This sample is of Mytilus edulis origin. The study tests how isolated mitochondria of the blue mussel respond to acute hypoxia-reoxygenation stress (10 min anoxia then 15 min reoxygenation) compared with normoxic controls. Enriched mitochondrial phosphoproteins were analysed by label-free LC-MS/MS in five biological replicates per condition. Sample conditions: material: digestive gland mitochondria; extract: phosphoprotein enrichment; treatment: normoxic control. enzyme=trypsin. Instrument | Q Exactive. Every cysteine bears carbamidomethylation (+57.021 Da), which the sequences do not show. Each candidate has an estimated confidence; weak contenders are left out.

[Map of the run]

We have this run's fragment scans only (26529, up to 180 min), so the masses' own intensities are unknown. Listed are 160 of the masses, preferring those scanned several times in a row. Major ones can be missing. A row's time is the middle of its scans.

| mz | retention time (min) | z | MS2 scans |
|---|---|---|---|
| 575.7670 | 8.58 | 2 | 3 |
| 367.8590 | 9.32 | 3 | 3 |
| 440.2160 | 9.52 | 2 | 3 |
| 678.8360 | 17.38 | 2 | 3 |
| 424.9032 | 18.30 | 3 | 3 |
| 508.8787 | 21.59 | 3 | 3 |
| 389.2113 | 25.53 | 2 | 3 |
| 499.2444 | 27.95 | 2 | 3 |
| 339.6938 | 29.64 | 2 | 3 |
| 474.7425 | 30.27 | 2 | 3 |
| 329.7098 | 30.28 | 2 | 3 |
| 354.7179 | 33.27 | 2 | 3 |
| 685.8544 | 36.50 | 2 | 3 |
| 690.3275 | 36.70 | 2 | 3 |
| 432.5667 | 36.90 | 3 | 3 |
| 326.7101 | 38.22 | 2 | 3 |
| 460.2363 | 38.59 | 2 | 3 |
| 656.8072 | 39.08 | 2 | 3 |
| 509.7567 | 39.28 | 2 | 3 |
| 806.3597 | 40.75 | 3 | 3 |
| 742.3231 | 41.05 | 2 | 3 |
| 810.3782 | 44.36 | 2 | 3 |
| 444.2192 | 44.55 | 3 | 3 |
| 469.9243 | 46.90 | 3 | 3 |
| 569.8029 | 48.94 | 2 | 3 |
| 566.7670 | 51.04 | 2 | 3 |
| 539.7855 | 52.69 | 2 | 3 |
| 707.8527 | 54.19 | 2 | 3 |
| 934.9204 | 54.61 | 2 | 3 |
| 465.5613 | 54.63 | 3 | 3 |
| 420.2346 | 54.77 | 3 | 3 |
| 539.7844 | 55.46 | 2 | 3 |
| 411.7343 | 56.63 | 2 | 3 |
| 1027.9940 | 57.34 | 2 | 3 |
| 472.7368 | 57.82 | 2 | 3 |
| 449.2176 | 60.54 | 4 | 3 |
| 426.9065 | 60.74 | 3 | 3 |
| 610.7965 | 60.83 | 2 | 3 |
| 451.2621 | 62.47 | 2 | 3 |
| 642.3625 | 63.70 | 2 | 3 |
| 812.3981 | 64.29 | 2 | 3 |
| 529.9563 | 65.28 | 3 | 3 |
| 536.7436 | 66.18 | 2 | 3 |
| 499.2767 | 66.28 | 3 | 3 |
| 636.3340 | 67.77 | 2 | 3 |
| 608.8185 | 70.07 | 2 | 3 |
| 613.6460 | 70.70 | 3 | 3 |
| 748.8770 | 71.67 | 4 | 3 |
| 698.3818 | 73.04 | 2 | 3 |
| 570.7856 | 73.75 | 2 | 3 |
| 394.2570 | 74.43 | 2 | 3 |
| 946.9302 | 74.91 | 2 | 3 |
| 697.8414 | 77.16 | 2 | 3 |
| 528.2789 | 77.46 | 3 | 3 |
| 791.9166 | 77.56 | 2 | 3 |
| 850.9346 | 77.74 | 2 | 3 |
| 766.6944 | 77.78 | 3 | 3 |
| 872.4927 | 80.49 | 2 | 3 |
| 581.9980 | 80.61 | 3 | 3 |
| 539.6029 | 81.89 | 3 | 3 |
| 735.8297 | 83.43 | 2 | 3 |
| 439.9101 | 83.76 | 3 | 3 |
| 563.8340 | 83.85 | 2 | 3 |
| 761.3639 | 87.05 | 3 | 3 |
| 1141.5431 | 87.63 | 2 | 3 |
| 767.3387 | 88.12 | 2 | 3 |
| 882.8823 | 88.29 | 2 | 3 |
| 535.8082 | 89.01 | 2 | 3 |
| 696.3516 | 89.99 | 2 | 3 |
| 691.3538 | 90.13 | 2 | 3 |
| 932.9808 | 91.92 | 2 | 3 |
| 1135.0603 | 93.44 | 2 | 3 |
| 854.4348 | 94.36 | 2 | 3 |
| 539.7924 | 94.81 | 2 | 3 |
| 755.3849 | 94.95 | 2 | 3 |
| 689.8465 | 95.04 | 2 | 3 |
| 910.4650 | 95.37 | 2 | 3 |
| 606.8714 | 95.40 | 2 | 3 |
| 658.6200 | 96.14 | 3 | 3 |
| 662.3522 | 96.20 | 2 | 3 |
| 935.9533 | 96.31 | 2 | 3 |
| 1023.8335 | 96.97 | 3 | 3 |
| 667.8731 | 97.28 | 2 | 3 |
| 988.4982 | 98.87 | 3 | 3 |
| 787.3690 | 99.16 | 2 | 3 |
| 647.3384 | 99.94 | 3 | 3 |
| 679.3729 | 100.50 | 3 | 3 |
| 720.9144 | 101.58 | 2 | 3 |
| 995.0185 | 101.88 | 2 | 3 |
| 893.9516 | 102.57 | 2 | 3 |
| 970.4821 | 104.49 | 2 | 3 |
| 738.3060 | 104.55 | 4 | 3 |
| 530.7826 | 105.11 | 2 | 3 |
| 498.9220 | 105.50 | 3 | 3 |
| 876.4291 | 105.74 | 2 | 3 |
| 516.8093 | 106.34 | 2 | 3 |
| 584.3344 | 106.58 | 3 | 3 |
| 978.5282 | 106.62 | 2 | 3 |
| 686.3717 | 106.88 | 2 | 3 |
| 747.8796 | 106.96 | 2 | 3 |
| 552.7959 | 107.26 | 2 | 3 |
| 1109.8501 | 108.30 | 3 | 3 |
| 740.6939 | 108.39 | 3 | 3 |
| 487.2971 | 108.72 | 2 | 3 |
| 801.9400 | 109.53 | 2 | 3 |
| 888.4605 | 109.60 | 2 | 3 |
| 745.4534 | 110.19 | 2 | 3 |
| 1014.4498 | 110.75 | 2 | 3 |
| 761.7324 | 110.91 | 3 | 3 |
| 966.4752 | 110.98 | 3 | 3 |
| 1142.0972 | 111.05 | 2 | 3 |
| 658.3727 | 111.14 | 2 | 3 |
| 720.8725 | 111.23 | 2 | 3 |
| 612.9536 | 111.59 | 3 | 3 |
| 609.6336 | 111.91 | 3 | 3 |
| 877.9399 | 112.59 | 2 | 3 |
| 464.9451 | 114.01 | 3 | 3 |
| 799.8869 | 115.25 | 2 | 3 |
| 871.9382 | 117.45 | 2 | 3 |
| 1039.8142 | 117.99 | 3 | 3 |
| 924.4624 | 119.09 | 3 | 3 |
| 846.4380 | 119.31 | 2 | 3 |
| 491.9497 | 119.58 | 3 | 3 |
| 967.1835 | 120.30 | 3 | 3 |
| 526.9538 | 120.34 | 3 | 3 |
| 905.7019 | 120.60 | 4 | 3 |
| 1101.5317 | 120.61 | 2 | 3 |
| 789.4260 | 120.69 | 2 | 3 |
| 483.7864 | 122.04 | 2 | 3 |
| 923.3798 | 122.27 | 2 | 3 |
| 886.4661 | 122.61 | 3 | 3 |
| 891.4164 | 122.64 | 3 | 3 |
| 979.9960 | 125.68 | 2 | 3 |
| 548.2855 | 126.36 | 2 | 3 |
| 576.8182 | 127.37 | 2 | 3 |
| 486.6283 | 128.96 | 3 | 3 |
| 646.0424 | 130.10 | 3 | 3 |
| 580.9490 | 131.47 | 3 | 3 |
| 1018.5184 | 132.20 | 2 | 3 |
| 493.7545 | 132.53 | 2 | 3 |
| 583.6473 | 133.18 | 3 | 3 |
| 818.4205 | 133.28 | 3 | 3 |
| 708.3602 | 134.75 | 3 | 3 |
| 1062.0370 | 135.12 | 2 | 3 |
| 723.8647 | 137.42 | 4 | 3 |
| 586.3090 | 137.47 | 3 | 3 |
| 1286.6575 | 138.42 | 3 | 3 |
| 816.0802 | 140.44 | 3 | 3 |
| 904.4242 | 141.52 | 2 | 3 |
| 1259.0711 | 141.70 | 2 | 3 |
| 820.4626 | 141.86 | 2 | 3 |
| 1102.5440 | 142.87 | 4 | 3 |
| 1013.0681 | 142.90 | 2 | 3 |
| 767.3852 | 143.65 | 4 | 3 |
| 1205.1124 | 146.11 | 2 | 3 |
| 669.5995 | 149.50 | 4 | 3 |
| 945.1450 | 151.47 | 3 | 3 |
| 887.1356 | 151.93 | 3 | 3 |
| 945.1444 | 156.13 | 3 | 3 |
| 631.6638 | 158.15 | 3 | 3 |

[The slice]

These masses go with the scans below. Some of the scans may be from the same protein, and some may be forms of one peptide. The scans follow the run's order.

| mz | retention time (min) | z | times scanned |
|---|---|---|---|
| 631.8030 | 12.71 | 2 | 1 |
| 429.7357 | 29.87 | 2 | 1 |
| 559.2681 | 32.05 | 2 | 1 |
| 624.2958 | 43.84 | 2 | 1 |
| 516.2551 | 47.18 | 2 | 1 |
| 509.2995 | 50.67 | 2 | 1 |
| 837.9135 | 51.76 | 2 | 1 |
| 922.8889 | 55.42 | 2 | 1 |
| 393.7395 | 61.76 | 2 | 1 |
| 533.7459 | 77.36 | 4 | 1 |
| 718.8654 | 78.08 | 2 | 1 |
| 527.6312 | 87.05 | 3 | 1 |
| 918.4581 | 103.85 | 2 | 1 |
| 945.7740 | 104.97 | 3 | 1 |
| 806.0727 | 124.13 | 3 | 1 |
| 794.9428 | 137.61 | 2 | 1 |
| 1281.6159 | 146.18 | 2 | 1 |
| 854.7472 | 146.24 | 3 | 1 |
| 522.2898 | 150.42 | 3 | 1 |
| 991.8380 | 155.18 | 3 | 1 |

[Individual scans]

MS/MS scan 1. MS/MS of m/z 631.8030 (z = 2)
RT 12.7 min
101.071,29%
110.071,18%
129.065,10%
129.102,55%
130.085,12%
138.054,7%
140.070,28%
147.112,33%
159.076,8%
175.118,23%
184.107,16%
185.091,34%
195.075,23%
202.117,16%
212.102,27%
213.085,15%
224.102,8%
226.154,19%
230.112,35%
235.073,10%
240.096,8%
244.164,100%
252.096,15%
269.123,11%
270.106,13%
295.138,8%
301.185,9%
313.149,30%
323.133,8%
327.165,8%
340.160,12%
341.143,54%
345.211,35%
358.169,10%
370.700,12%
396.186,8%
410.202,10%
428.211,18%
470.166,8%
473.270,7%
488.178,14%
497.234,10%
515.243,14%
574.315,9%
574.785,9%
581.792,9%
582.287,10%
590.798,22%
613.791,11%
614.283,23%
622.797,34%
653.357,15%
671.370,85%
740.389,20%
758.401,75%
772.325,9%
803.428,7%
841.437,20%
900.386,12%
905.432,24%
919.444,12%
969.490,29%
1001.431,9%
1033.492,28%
Best hit: QTGAM[Oxidation]SPTQTPK (99%)
Source protein: GIT2 (MEDL_49878, A0A8S3TUU6)
Fragment assignments: a1 (101.071) | int GA (129.065) | y1-H2O (129.102) | y1-NH3 (130.085) | y1 (147.112) | int TG (159.076) | int SP (185.091) | a2 (202.117) | b2-H2O (212.102) | b2-NH3 (213.085) | y2-H2O (226.154) | b2 (230.112) | int M[Oxidation]S (235.073) | y2 (244.164) | b3-H2O (269.123) | b3-NH3 (270.106) | int PTQ (327.165) | b4-H2O (340.160) | b4-NH3 (341.143) | y3 (345.211) | b4 (358.169) | y7-H2O++ (370.700) | int PTQT (428.211) | y4 (473.270) | b5-NH3 (488.178) | y5 (574.315) | p-H2O++ (622.797) | y6-H2O (653.357) | y6 (671.370) | y7-H2O (740.389) | y7 (758.401) | b8-H2O (772.325) | y8-CH4SO (841.437) | b9-H2O (900.386) | y8 (905.432) | y10-CH4SO (969.490) | b10-H2O (1001.431) | y10 (1033.492)

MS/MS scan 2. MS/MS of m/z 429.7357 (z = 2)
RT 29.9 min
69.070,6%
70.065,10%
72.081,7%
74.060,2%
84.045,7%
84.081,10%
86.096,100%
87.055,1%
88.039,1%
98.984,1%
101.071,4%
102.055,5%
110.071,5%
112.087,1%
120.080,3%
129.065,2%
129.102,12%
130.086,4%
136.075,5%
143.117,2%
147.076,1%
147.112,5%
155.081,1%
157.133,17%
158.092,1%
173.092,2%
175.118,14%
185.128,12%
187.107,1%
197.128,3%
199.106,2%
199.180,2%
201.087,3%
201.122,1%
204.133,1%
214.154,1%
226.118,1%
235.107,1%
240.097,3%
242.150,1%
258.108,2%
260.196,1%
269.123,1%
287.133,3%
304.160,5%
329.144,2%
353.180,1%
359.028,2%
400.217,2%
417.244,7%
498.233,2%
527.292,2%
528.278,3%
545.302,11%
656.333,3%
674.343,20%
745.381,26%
Best hit: IAEQIER (99%)
Source protein: YWHAB_Q_Z (MEDL_42396, A0A8S3TET0)
Fragment assignments: E-H2O immonium (84.045) | L/I immonium (86.096) | Q immonium (101.071) | E immonium (102.055) | R-NH3 immonium (112.087) | a2 (157.133) | y1-NH3 (158.092) | int AE-CO (173.092) | y1 (175.118) | b2 (185.128) | int AE (201.087) | int QI-CO (214.154) | int EQ-H2O (240.097) | int QI (242.150) | int EQ (258.108) | y2-NH3 (287.133) | y2 (304.160) | int AEQ (329.144) | y3-NH3 (400.217) | y3 (417.244) | y4-H2O (527.292) | y4-NH3 (528.278) | y4 (545.302) | y5-H2O (656.333) | y5 (674.343) | y6 (745.381)

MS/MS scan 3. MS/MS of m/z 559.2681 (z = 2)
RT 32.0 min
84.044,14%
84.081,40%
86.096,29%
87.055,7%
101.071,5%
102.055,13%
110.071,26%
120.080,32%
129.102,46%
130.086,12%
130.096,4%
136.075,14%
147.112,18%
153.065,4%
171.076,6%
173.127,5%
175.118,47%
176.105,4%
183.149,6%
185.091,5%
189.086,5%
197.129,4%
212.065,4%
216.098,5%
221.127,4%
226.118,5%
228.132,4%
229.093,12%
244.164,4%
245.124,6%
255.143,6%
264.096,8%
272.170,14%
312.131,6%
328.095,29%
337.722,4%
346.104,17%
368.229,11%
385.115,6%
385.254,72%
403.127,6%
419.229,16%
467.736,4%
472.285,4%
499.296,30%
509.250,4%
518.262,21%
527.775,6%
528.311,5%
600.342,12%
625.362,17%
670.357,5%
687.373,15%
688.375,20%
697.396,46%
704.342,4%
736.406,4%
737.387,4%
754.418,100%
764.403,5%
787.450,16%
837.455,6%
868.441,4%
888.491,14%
Best hit: ESM[Oxidation]GPTNPIR (99%)
Source protein: YWHAB_Q_Z (MEDL_42396, A0A8S3TET0)
Fragment assignments: E-H2O immonium (84.044) | L/I immonium (86.096) | N immonium (87.055) | a1 (102.055) | y1 (175.118) | a2 (189.086) | int TN (216.098) | b3-H2O (346.104) | y3-NH3 (368.229) | y3 (385.254) | b4-H2O (403.127) | y4 (499.296) | y5 (600.342) | y6 (697.396) | y7-H2O (736.406) | y7-NH3 (737.387) | y7 (754.418) | y8-CH4SO (837.455)

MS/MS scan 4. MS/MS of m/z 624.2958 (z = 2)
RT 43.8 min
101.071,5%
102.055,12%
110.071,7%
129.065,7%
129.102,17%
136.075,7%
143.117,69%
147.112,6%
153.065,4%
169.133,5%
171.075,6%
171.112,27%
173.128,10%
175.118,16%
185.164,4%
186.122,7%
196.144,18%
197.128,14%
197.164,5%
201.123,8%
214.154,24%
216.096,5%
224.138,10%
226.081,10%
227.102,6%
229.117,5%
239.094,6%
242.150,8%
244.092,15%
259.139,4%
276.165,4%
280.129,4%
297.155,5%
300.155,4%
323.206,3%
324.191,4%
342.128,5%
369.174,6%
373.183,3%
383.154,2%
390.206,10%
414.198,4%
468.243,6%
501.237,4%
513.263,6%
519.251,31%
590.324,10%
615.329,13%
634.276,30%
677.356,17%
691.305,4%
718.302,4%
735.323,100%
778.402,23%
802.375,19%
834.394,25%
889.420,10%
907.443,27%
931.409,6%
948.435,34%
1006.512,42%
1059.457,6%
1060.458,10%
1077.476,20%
Best hit: GIENVTDENTR (99%)
Source protein: Sulfotransferase domain-containing protein (MEDL_15578, A0A8S3R715)
Fragment assignments: E immonium (102.055) | a2 (143.117) | b2 (171.112) | int VT-CO (173.128) | y1 (175.118) | int VT (201.123) | int NT (216.096) | int EN-H2O (226.081) | int EN (244.092) | y2-NH3 (259.139) | y2 (276.165) | b3 (300.155) | y3-NH3 (373.183) | y3 (390.206) | b4 (414.198) | y4-H2O (501.237) | b5 (513.263) | y4 (519.251) | y5 (634.276) | y6-NH3 (718.302) | y6 (735.323) | y7 (834.394) | y8-NH3 (931.409) | y8 (948.435) | y9-H2O (1059.457) | y9-NH3 (1060.458) | y9 (1077.476)

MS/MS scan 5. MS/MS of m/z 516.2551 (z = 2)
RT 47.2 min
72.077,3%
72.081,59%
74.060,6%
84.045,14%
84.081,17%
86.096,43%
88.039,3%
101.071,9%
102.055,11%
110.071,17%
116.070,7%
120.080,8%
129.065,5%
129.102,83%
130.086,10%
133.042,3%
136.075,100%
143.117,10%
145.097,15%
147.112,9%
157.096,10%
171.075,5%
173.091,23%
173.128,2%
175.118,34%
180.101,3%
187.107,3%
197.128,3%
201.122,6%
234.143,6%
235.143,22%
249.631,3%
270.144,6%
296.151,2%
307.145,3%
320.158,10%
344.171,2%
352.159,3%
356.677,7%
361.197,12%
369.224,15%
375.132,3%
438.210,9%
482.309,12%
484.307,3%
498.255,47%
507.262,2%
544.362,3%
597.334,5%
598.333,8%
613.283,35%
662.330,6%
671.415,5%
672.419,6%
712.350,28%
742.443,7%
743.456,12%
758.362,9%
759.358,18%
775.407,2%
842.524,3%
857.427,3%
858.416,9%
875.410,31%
Best hit: unidentified

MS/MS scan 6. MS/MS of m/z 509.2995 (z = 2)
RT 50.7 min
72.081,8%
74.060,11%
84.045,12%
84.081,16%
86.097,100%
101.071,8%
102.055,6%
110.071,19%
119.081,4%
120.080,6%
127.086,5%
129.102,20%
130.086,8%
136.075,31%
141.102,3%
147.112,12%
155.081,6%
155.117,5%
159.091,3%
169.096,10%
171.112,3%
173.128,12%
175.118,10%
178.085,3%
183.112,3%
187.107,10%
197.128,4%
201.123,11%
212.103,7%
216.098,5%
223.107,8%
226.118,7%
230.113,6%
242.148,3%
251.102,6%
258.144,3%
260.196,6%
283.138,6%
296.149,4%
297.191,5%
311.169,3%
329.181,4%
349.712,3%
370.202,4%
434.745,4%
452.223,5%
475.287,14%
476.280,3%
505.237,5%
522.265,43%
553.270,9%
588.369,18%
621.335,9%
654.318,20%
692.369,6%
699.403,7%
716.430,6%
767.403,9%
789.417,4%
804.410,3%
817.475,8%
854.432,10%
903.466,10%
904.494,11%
Best hit: LSTQLSQLK (99%)
Source protein: EMC1 (MEDL_25036, A0A8S3RR53)
Fragment assignments: T immonium (74.060) | Q-NH3 immonium (84.045) | K-NH3 immonium (84.081) | L/I immonium (86.097) | Q immonium (101.071) | y1-H2O (129.102) | y1-NH3 (130.086) | y1 (147.112) | a2 (173.128) | b2-H2O (183.112) | b2 (201.123) | y2 (260.196) | int QLS-H2O (311.169) | int QLS (329.181) | y6-H2O++ (349.712) | y4 (475.287) | y5 (588.369) | y6-NH3 (699.403) | y6 (716.430) | y7 (817.475)

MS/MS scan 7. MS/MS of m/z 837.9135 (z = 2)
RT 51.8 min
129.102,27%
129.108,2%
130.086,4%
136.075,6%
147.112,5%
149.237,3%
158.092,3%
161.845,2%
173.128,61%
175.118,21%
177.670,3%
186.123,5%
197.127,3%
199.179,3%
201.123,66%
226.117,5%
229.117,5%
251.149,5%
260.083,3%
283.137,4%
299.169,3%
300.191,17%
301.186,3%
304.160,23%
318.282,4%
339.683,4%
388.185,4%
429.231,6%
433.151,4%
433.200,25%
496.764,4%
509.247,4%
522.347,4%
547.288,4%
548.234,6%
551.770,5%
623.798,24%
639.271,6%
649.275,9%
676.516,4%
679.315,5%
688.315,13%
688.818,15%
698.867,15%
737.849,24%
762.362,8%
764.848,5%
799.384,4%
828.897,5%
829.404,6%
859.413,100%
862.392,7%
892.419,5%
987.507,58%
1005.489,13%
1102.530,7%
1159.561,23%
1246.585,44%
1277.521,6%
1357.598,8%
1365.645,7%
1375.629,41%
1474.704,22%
Best hit: SIVESGDKPLTDEER (99%)
Source protein: YWHAB_Q_Z (MEDL_42396, A0A8S3TET0)
Fragment assignments: y1-NH3 (158.092) | a2 (173.128) | y1 (175.118) | b2 (201.123) | int VE (229.117) | b3 (300.191) | y2 (304.160) | b4 (429.231) | y3 (433.200) | y4 (548.234) | y9++ (551.770) | y11++ (623.798) | y5 (649.275) | y12-H2O++ (679.315) | b7 (688.315) | y13++ (737.849) | y6 (762.362) | b8-NH3 (799.384) | p-H2O++ (828.897) | p-NH3++ (829.404) | y7 (859.413) | y8 (987.507) | y9 (1102.530) | y10 (1159.561) | y11 (1246.585) | y12 (1375.629) | y13 (1474.704)

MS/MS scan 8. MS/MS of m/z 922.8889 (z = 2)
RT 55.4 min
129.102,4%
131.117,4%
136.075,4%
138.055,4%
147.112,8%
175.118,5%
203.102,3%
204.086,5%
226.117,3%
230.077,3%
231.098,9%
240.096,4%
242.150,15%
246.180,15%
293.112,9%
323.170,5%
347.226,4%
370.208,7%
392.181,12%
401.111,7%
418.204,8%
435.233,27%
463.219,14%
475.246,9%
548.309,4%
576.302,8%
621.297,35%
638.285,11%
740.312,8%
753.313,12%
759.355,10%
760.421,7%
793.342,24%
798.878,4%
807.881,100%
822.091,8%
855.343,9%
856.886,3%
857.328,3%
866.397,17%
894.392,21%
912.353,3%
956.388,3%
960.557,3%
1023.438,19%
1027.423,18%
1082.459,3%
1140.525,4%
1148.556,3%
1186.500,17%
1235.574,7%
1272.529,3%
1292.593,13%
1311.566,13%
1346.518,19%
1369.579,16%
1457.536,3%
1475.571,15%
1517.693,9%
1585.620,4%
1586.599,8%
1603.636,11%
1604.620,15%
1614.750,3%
Best hit: LQQECYETGDGEPYR (99%)
Source protein: GIT2 (MEDL_49878, A0A8S3TUU6)
Fragment assignments: Y immonium (136.075) | y1 (175.118) | int GDG (230.077) | b2 (242.150) | b3 (370.208) | y3-NH3 (418.204) | y3 (435.233) | y5 (621.297) | y7 (793.342) | y8 (894.392) | y9 (1023.438) | y10 (1186.500) | y11 (1346.518) | y12 (1475.571) | y13-H2O (1585.620) | y13-NH3 (1586.599) | y13 (1603.636)

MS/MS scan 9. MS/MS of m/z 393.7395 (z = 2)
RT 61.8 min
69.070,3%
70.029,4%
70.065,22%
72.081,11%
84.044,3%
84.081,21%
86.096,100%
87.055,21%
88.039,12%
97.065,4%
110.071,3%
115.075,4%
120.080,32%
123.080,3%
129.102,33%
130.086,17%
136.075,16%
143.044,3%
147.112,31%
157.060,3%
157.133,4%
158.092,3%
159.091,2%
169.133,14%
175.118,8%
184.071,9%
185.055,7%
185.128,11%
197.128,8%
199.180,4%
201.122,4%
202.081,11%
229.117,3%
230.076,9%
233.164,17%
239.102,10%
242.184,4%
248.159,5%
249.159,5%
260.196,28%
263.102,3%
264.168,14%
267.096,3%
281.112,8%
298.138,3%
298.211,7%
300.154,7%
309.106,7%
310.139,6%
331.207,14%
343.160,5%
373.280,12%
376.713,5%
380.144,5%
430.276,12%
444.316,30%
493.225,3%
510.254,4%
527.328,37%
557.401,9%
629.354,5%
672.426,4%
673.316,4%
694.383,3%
Best hit: NDLAILK (95%); else NDIALIK (5%)
Source protein: EMC1 (MEDL_25036, A0A8S3RR53)
Fragment assignments, taking the likeliest candidate: K-NH3 immonium (84.081) | L/I immonium (86.096) | a1 (87.055) | D immonium (88.039) | y1-H2O (129.102) | y1-NH3 (130.086) | y1 (147.112) | a2 (202.081) | b2 (230.076) | y2-H2O (242.184) | y2 (260.196) | int LAI (298.211) | int DLA (300.154) | b3 (343.160) | y3 (373.280) | y4 (444.316) | b5-NH3 (510.254) | y5 (557.401) | y6 (672.426)

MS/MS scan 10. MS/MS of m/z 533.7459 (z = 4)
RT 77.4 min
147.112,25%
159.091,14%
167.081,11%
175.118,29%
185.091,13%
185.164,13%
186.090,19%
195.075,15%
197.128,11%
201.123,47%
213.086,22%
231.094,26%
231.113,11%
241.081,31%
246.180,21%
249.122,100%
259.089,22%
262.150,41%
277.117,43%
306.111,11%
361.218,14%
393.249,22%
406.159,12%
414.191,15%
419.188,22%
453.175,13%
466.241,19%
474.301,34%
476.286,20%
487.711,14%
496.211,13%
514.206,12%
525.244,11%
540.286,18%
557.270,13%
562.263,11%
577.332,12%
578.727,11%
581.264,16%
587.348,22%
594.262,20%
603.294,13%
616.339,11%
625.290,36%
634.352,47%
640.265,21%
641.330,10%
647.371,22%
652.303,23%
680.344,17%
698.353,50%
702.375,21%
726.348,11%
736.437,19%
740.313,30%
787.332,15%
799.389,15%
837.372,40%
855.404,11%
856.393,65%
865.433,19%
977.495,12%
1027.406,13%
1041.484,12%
Best hit: FEEEFGSHKDDIGTM[Oxidation]FVK (99%)
Source protein: EMC1 (MEDL_25036, A0A8S3RR53)
Fragment assignments: y1 (147.112) | y3++ (197.128) | y2 (246.180) | a2 (249.122) | b2 (277.117) | int GTM[Oxidation] (306.111) | y3 (393.249) | b3 (406.159) | int GTM[Oxidation]F (453.175) | y4-CH4SO (476.286) | int HKDD (496.211) | y4 (540.286) | y5-CH4SO (577.332) | y6-CH4SO (634.352) | y5 (641.330) | y6-H2O (680.344) | y6 (698.353) | y14++ (799.389) | y9-CH4SO (977.495) | y9 (1041.484)

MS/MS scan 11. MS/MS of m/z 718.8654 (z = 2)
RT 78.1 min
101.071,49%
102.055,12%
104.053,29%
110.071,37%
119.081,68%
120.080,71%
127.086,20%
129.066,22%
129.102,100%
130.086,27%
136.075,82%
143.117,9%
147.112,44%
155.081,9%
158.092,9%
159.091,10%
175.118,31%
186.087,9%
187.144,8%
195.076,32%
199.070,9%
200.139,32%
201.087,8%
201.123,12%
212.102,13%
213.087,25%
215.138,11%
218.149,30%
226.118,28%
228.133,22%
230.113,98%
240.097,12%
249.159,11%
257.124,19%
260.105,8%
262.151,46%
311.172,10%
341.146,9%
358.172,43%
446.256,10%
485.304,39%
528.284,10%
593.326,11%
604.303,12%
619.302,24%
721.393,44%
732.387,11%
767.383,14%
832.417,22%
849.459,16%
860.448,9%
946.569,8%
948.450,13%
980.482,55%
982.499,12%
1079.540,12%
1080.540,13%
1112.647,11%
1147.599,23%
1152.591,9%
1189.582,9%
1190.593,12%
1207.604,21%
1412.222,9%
Best hit: TQQVMQGAFDIAK (99%)
Source protein: GIT2 (MEDL_49878, A0A8S3TUU6)
Fragment assignments: Q immonium (101.071) | M immonium (104.053) | F immonium (120.080) | int GA (129.066) | y1-H2O (129.102) | y1-NH3 (130.086) | y1 (147.112) | int QG-CO (158.092) | int QG (186.087) | y2-H2O (200.139) | y2-NH3 (201.123) | b2-H2O (212.102) | b2-NH3 (213.087) | y2 (218.149) | int QV (228.133) | b2 (230.113) | int QQ (257.124) | int MQ (260.105) | b3-NH3 (341.146) | b3 (358.172) | y4 (446.256) | y5 (593.326) | y11++ (604.303) | y7 (721.393) | y8-NH3 (832.417) | y8 (849.459) | y9 (980.482) | y10 (1079.540) | y10 isotope (1080.540) | y11-H2O (1189.582) | y11-NH3 (1190.593) | y11 (1207.604)

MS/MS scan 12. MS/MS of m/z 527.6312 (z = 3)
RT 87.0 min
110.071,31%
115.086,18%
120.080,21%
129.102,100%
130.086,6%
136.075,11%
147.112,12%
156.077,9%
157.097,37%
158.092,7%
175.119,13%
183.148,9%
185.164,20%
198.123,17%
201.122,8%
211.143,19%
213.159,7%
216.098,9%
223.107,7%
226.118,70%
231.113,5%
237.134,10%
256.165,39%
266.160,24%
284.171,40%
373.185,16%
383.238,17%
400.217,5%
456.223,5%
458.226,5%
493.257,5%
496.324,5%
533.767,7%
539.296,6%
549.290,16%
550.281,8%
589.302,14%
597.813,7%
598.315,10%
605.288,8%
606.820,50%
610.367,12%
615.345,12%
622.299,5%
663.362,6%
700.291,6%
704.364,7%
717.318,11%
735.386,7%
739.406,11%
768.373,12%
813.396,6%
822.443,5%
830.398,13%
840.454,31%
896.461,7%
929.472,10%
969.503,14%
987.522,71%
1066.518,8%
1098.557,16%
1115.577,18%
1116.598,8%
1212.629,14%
Best hit: GVVLPQFTENIVHK (99%)
Source protein: Sulfotransferase domain-containing protein (MEDL_15578, A0A8S3R715)
Fragment assignments: H immonium (110.071) | F immonium (120.080) | a2 (129.102) | y1-NH3 (130.086) | y1 (147.112) | b2 (157.097) | int LP-CO (183.148) | int VL-CO (185.164) | int PQ-CO (198.123) | int LP (211.143) | int VL (213.159) | int PQ (226.118) | int VH (237.134) | b3 (256.165) | y2-H2O (266.160) | y2 (284.171) | int PQF (373.185) | y3 (383.238) | int TENI (458.226) | y4 (496.324) | y9-H2O++ (549.290) | y10-H2O++ (597.813) | y10-H2O++ isotope (598.315) | y10++ (606.820) | y5 (610.367) | y11++ (663.362) | int PQFTEN (717.318) | y6 (739.406) | y7-H2O (822.443) | y7 (840.454) | y8 (987.522) | y9-NH3 (1098.557) | y9 (1115.577) | y10 (1212.629)

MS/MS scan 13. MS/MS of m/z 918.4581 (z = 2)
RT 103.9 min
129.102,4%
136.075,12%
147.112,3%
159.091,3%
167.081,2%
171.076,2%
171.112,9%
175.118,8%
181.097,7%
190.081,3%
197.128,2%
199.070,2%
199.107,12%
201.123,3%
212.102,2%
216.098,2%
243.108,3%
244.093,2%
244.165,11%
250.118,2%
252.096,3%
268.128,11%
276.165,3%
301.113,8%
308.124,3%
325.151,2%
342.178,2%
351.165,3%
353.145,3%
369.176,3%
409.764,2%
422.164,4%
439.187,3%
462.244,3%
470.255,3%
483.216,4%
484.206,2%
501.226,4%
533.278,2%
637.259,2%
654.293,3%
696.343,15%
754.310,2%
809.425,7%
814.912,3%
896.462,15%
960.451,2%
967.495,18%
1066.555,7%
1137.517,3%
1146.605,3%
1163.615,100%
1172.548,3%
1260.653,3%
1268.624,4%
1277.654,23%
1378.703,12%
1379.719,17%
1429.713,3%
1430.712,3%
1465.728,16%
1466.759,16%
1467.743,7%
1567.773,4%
Best hit: none found
A peptide near this m/z would explain some peaks: GNPTSTNPVASIYAWTR, charge 2, m/z 917.96; its peaks: y1 (175.118) | y2 (276.165) | y3 (462.244) | y5 (696.343) | y6 (809.425) | y7 (896.462) | y8 (967.495) | y10 (1163.615) | y12 (1378.703)

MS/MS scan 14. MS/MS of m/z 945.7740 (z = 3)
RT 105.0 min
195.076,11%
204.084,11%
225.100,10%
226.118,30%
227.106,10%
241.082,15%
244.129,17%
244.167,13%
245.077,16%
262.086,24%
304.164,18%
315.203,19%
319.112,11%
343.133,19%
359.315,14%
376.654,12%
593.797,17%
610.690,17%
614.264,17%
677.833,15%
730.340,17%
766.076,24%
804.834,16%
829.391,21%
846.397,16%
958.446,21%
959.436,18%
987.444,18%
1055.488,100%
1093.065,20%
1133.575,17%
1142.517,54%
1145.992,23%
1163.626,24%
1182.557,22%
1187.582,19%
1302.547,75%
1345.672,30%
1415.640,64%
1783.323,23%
Best hit: VSGVEEEDITGGFVLCSPENLCHTGK isolated at M+1 (90%)
Source protein: ERF3 (MEDL_60514, A0A8S3URJ0)
Fragment assignments: b3-H2O (226.118) | b3 (244.129) | int ED (245.077) | int GFV (304.164) | y7 (829.391) | b9 (958.446) | y9 (1055.488) | y10 (1142.517) | y11 (1302.547) | y12 (1415.640)

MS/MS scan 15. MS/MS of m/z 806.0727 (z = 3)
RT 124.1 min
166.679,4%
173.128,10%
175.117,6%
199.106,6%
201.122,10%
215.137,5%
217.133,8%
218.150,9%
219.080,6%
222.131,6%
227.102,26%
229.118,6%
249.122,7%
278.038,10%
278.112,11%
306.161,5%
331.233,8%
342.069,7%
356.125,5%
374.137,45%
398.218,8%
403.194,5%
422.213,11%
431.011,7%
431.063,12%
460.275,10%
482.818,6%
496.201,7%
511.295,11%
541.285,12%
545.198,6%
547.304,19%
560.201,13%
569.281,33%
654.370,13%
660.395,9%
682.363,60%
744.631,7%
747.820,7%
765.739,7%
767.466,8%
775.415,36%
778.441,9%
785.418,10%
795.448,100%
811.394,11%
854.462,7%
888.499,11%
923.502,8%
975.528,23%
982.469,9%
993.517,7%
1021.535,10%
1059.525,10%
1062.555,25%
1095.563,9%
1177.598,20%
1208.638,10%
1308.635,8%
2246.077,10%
Best hit: NGIHFIIPEM[Oxidation]ADSSLDLSELAK (99%)
Source protein: GIT2 (MEDL_49878, A0A8S3TUU6)
Fragment assignments: int PE-CO (199.106) | y2-NH3 (201.122) | y2 (218.150) | int M[Oxidation]A (219.080) | y4-NH3++ (222.131) | int PE (227.102) | int LD (229.118) | y3 (331.233) | int PEM[Oxidation]-H2O (356.125) | int PEM[Oxidation] (374.137) | int IHF (398.218) | b4 (422.213) | y4 (460.275) | a5 (541.285) | y5 (547.304) | int PEM[Oxidation]AD (560.201) | b5 (569.281) | a6 (654.370) | y6 (660.395) | b6 (682.363) | y7 (775.415) | b7 (795.448) | y15++ (811.394) | y8 (888.499) | y9 (975.528) | b9 (1021.535) | y10 (1062.555) | y11 (1177.598)

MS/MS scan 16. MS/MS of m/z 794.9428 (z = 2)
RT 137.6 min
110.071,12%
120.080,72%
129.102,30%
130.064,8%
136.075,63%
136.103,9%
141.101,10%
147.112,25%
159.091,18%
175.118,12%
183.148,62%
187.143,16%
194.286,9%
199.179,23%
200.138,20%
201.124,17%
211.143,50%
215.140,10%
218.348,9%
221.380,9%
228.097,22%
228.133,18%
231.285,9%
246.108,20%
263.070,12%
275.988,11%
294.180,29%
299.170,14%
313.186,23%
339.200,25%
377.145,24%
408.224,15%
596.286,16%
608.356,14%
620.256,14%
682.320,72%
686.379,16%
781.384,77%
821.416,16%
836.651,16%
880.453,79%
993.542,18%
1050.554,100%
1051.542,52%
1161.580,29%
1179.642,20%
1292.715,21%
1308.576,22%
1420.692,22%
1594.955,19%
Best hit: LSPLQGIVVSWDFK (99%)
Source protein: SLC3A1 (MEDL_23333, A0A8S3RII7)
Fragment assignments: F immonium (120.080) | y1-H2O (129.102) | y1 (147.112) | W immonium (159.091) | int PL-CO (183.148) | b2 (201.124) | int PL (211.143) | y2 (294.180) | int LQG (299.170) | int PLQ (339.200) | y5 (682.320) | y12-NH3++ (686.379) | y6 (781.384) | y7 (880.453) | y8 (993.542) | y9 (1050.554) | y10-NH3 (1161.580)

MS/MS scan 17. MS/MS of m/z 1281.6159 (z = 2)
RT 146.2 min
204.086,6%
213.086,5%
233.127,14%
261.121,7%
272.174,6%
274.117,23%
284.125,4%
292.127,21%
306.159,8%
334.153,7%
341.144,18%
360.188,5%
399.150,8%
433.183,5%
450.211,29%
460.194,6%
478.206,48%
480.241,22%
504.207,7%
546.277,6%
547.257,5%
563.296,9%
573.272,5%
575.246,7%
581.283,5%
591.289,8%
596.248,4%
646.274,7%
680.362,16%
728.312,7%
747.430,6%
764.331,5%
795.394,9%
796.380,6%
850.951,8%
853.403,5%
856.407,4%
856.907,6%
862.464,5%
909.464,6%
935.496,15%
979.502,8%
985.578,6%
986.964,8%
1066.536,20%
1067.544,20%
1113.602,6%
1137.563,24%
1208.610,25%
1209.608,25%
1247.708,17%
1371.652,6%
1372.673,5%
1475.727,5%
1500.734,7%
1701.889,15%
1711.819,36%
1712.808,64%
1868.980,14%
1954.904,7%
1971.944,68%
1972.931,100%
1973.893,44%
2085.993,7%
Best hit: GSFWIPYPDQYAASALDTVGFEK (99%)
Source protein: HSD17B12 (MEDL_24823, A0A8S3RWR4)
Fragment assignments: int PD (213.086) | int PY-CO (233.127) | int PY (261.121) | b3-H2O (274.117) | b3 (292.127) | int FW-CO (306.159) | int FW (334.153) | int PDQ (341.144) | a4 (450.211) | b4-H2O (460.194) | b4 (478.206) | y4 (480.241) | int YPDQ (504.207) | a5 (563.296) | b5-H2O (573.272) | int PDQYA (575.246) | b5 (591.289) | y6 (680.362) | y7 (795.394) | y16++ (856.407) | y16++ isotope (856.907) | y9 (979.502) | y10 (1066.536) | y10 isotope (1067.544) | y11 (1137.563) | y12 (1208.610) | y21++ (1209.608) | y13 (1371.652) | y16 (1711.819) | y16 isotope (1712.808) | y18-NH3 (1954.904) | y18 (1971.944) | y18 isotope (1972.931)

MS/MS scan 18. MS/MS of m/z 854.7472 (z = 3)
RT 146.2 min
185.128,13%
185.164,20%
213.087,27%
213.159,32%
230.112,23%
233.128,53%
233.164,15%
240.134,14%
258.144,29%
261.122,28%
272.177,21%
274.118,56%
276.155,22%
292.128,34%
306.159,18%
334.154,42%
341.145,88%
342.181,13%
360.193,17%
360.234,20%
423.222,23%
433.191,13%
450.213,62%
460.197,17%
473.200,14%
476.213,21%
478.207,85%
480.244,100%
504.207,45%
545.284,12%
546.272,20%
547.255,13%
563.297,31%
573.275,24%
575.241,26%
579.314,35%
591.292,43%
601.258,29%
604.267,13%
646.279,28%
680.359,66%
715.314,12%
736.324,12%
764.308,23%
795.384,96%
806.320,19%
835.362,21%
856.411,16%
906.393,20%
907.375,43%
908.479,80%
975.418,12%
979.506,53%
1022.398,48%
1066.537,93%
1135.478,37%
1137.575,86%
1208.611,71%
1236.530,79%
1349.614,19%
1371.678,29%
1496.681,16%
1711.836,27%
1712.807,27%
Same neutral mass as scan 17, in a different charge state and at about the same time. The peaks in common include that scan's y6, y7, y9, y10, y11, y12, y13 and y16++.
Best hit: GSFWIPYPDQYAASALDTVGFEK (99%)
Source protein: HSD17B12 (MEDL_24823, A0A8S3RWR4)
Fragment assignments: int AL (185.128) | int PD (213.087) | int AAS (230.112) | int PY-CO (233.128) | y2-H2O (258.144) | int PY (261.122) | b3-H2O (274.118) | y2 (276.155) | b3 (292.128) | int FW-CO (306.159) | int FW (334.154) | int PDQ (341.145) | y3 (423.222) | a4 (450.213) | b4-H2O (460.197) | int PYPD (473.200) | b4 (478.207) | y4 (480.244) | int YPDQ (504.207) | a5 (563.297) | b5-H2O (573.275) | int PDQYA (575.241) | y5 (579.314) | b5 (591.292) | int PYPDQ (601.258) | int PDQYAA (646.279) | y6 (680.359) | y7 (795.384) | y16++ (856.411) | y9 (979.506) | y10 (1066.537) | y11 (1137.575) | y12 (1208.611) | y13 (1371.678) | b13 (1496.681)

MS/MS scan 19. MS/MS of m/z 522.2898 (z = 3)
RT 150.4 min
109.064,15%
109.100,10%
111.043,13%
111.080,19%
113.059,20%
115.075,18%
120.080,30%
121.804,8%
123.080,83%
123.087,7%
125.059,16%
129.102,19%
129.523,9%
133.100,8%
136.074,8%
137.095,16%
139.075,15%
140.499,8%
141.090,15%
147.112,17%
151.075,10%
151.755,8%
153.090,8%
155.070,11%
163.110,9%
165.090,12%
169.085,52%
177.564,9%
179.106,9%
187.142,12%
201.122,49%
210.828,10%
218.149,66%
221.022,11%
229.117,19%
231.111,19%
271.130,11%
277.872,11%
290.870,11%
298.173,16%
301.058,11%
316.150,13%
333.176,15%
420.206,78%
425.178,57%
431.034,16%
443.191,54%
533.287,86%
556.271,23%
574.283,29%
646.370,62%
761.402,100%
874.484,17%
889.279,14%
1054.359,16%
Best hit: EFTTLVIDILSDAK (90%)
Source protein: GIT2 (MEDL_49878, A0A8S3TUU6)
Fragment assignments: F immonium (120.080) | y1-H2O (129.102) | y1 (147.112) | y2-NH3 (201.122) | y2 (218.149) | int ID (229.117) | y3-NH3 (316.150) | y3 (333.176) | y4 (420.206) | y5 (533.287) | b5-H2O (574.283) | y6 (646.370) | y7 (761.402) | y8 (874.484)

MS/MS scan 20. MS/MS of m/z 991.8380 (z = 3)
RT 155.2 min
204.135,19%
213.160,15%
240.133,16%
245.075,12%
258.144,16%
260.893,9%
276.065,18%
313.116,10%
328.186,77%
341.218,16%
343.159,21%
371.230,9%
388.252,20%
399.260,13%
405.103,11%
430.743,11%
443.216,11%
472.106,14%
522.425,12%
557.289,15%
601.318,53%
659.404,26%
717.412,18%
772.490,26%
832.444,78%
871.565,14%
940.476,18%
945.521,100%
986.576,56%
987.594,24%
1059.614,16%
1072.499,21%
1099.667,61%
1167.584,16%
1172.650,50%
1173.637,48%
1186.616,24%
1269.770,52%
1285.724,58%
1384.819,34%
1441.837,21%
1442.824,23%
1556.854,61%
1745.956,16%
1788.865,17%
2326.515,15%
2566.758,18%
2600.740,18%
Best hit: EKIETELNDICDEVINLLDTNLIEK (90%)
Source protein: YWHAB_Q_Z (MEDL_42396, A0A8S3TET0)
Fragment assignments: b2-H2O (240.133) | b2 (258.144) | int INL (341.218) | int LND (343.159) | b3 (371.230) | b5 (601.318) | y6 (717.412) | y7 (832.444) | b8-NH3 (940.476) | y8 (945.521) | b9 (1072.499) | b10-H2O (1167.584) | y10 (1172.650) | y11 (1285.724) | y12 (1384.819)

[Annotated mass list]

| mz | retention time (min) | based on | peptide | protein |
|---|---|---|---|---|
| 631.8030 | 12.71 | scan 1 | QTGAM[Oxidation]SPTQTPK | GIT2 (A0A8S3TUU6) |
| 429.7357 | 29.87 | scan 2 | IAEQIER | YWHAB_Q_Z (A0A8S3TET0) |
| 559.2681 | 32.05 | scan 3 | ESM[Oxidation]GPTNPIR | YWHAB_Q_Z (A0A8S3TET0) |
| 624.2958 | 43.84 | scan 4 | GIENVTDENTR | Sulfotransferase domain-containing protein (A0A8S3R715) |
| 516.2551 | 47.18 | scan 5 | unlabelled | - |
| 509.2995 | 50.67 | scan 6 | LSTQLSQLK | EMC1 (A0A8S3RR53) |
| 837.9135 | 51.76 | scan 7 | SIVESGDKPLTDEER | YWHAB_Q_Z (A0A8S3TET0) |
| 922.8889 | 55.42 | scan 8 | LQQECYETGDGEPYR | GIT2 (A0A8S3TUU6) |
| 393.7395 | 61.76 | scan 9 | NDLAILK | EMC1 (A0A8S3RR53) |
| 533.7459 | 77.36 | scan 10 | FEEEFGSHKDDIGTM[Oxidation]FVK | EMC1 (A0A8S3RR53) |
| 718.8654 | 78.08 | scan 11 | TQQVMQGAFDIAK | GIT2 (A0A8S3TUU6) |
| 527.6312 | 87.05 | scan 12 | GVVLPQFTENIVHK | Sulfotransferase domain-containing protein (A0A8S3R715) |
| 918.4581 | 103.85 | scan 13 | unlabelled | - |
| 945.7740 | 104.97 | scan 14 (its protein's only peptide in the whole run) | VSGVEEEDITGGFVLCSPENLCHTGK isolated at M+1 | ERF3 (A0A8S3URJ0) (rests on one peptide) |
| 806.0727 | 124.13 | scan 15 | NGIHFIIPEM[Oxidation]ADSSLDLSELAK | GIT2 (A0A8S3TUU6) |
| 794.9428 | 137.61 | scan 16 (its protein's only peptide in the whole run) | LSPLQGIVVSWDFK | SLC3A1 (A0A8S3RII7) (rests on one peptide) |
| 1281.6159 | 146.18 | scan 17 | GSFWIPYPDQYAASALDTVGFEK | HSD17B12 (A0A8S3RWR4) |
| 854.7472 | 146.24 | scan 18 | GSFWIPYPDQYAASALDTVGFEK | HSD17B12 (A0A8S3RWR4) |
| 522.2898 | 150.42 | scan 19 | EFTTLVIDILSDAK | GIT2 (A0A8S3TUU6) |
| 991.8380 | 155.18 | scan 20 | EKIETELNDICDEVINLLDTNLIEK | YWHAB_Q_Z (A0A8S3TET0) |

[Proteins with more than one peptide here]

- Scans 1, 8, 11, 15 and 19: 5 peptides of GIT2 (MEDL_49878, A0A8S3TUU6). These scans cover residues 139-160, 214-227, 230-241 and 564-591 of its 601 residues.
- Scans 2, 3, 7 and 20: 4 peptides of YWHAB_Q_Z (MEDL_42396, A0A8S3TET0). These scans cover residues 13-19, 29-43, 89-113 and 163-172 of its 250 residues.
- Scans 4 and 12: 2 peptides of Sulfotransferase domain-containing protein (MEDL_15578, A0A8S3R715). These scans cover residues 115-125 and 135-148 of its 420 residues.
- Scans 6, 9 and 10: 3 peptides of EMC1 (MEDL_25036, A0A8S3RR53). These scans cover residues 253-259, 414-431 and 433-441 of its 1463 residues.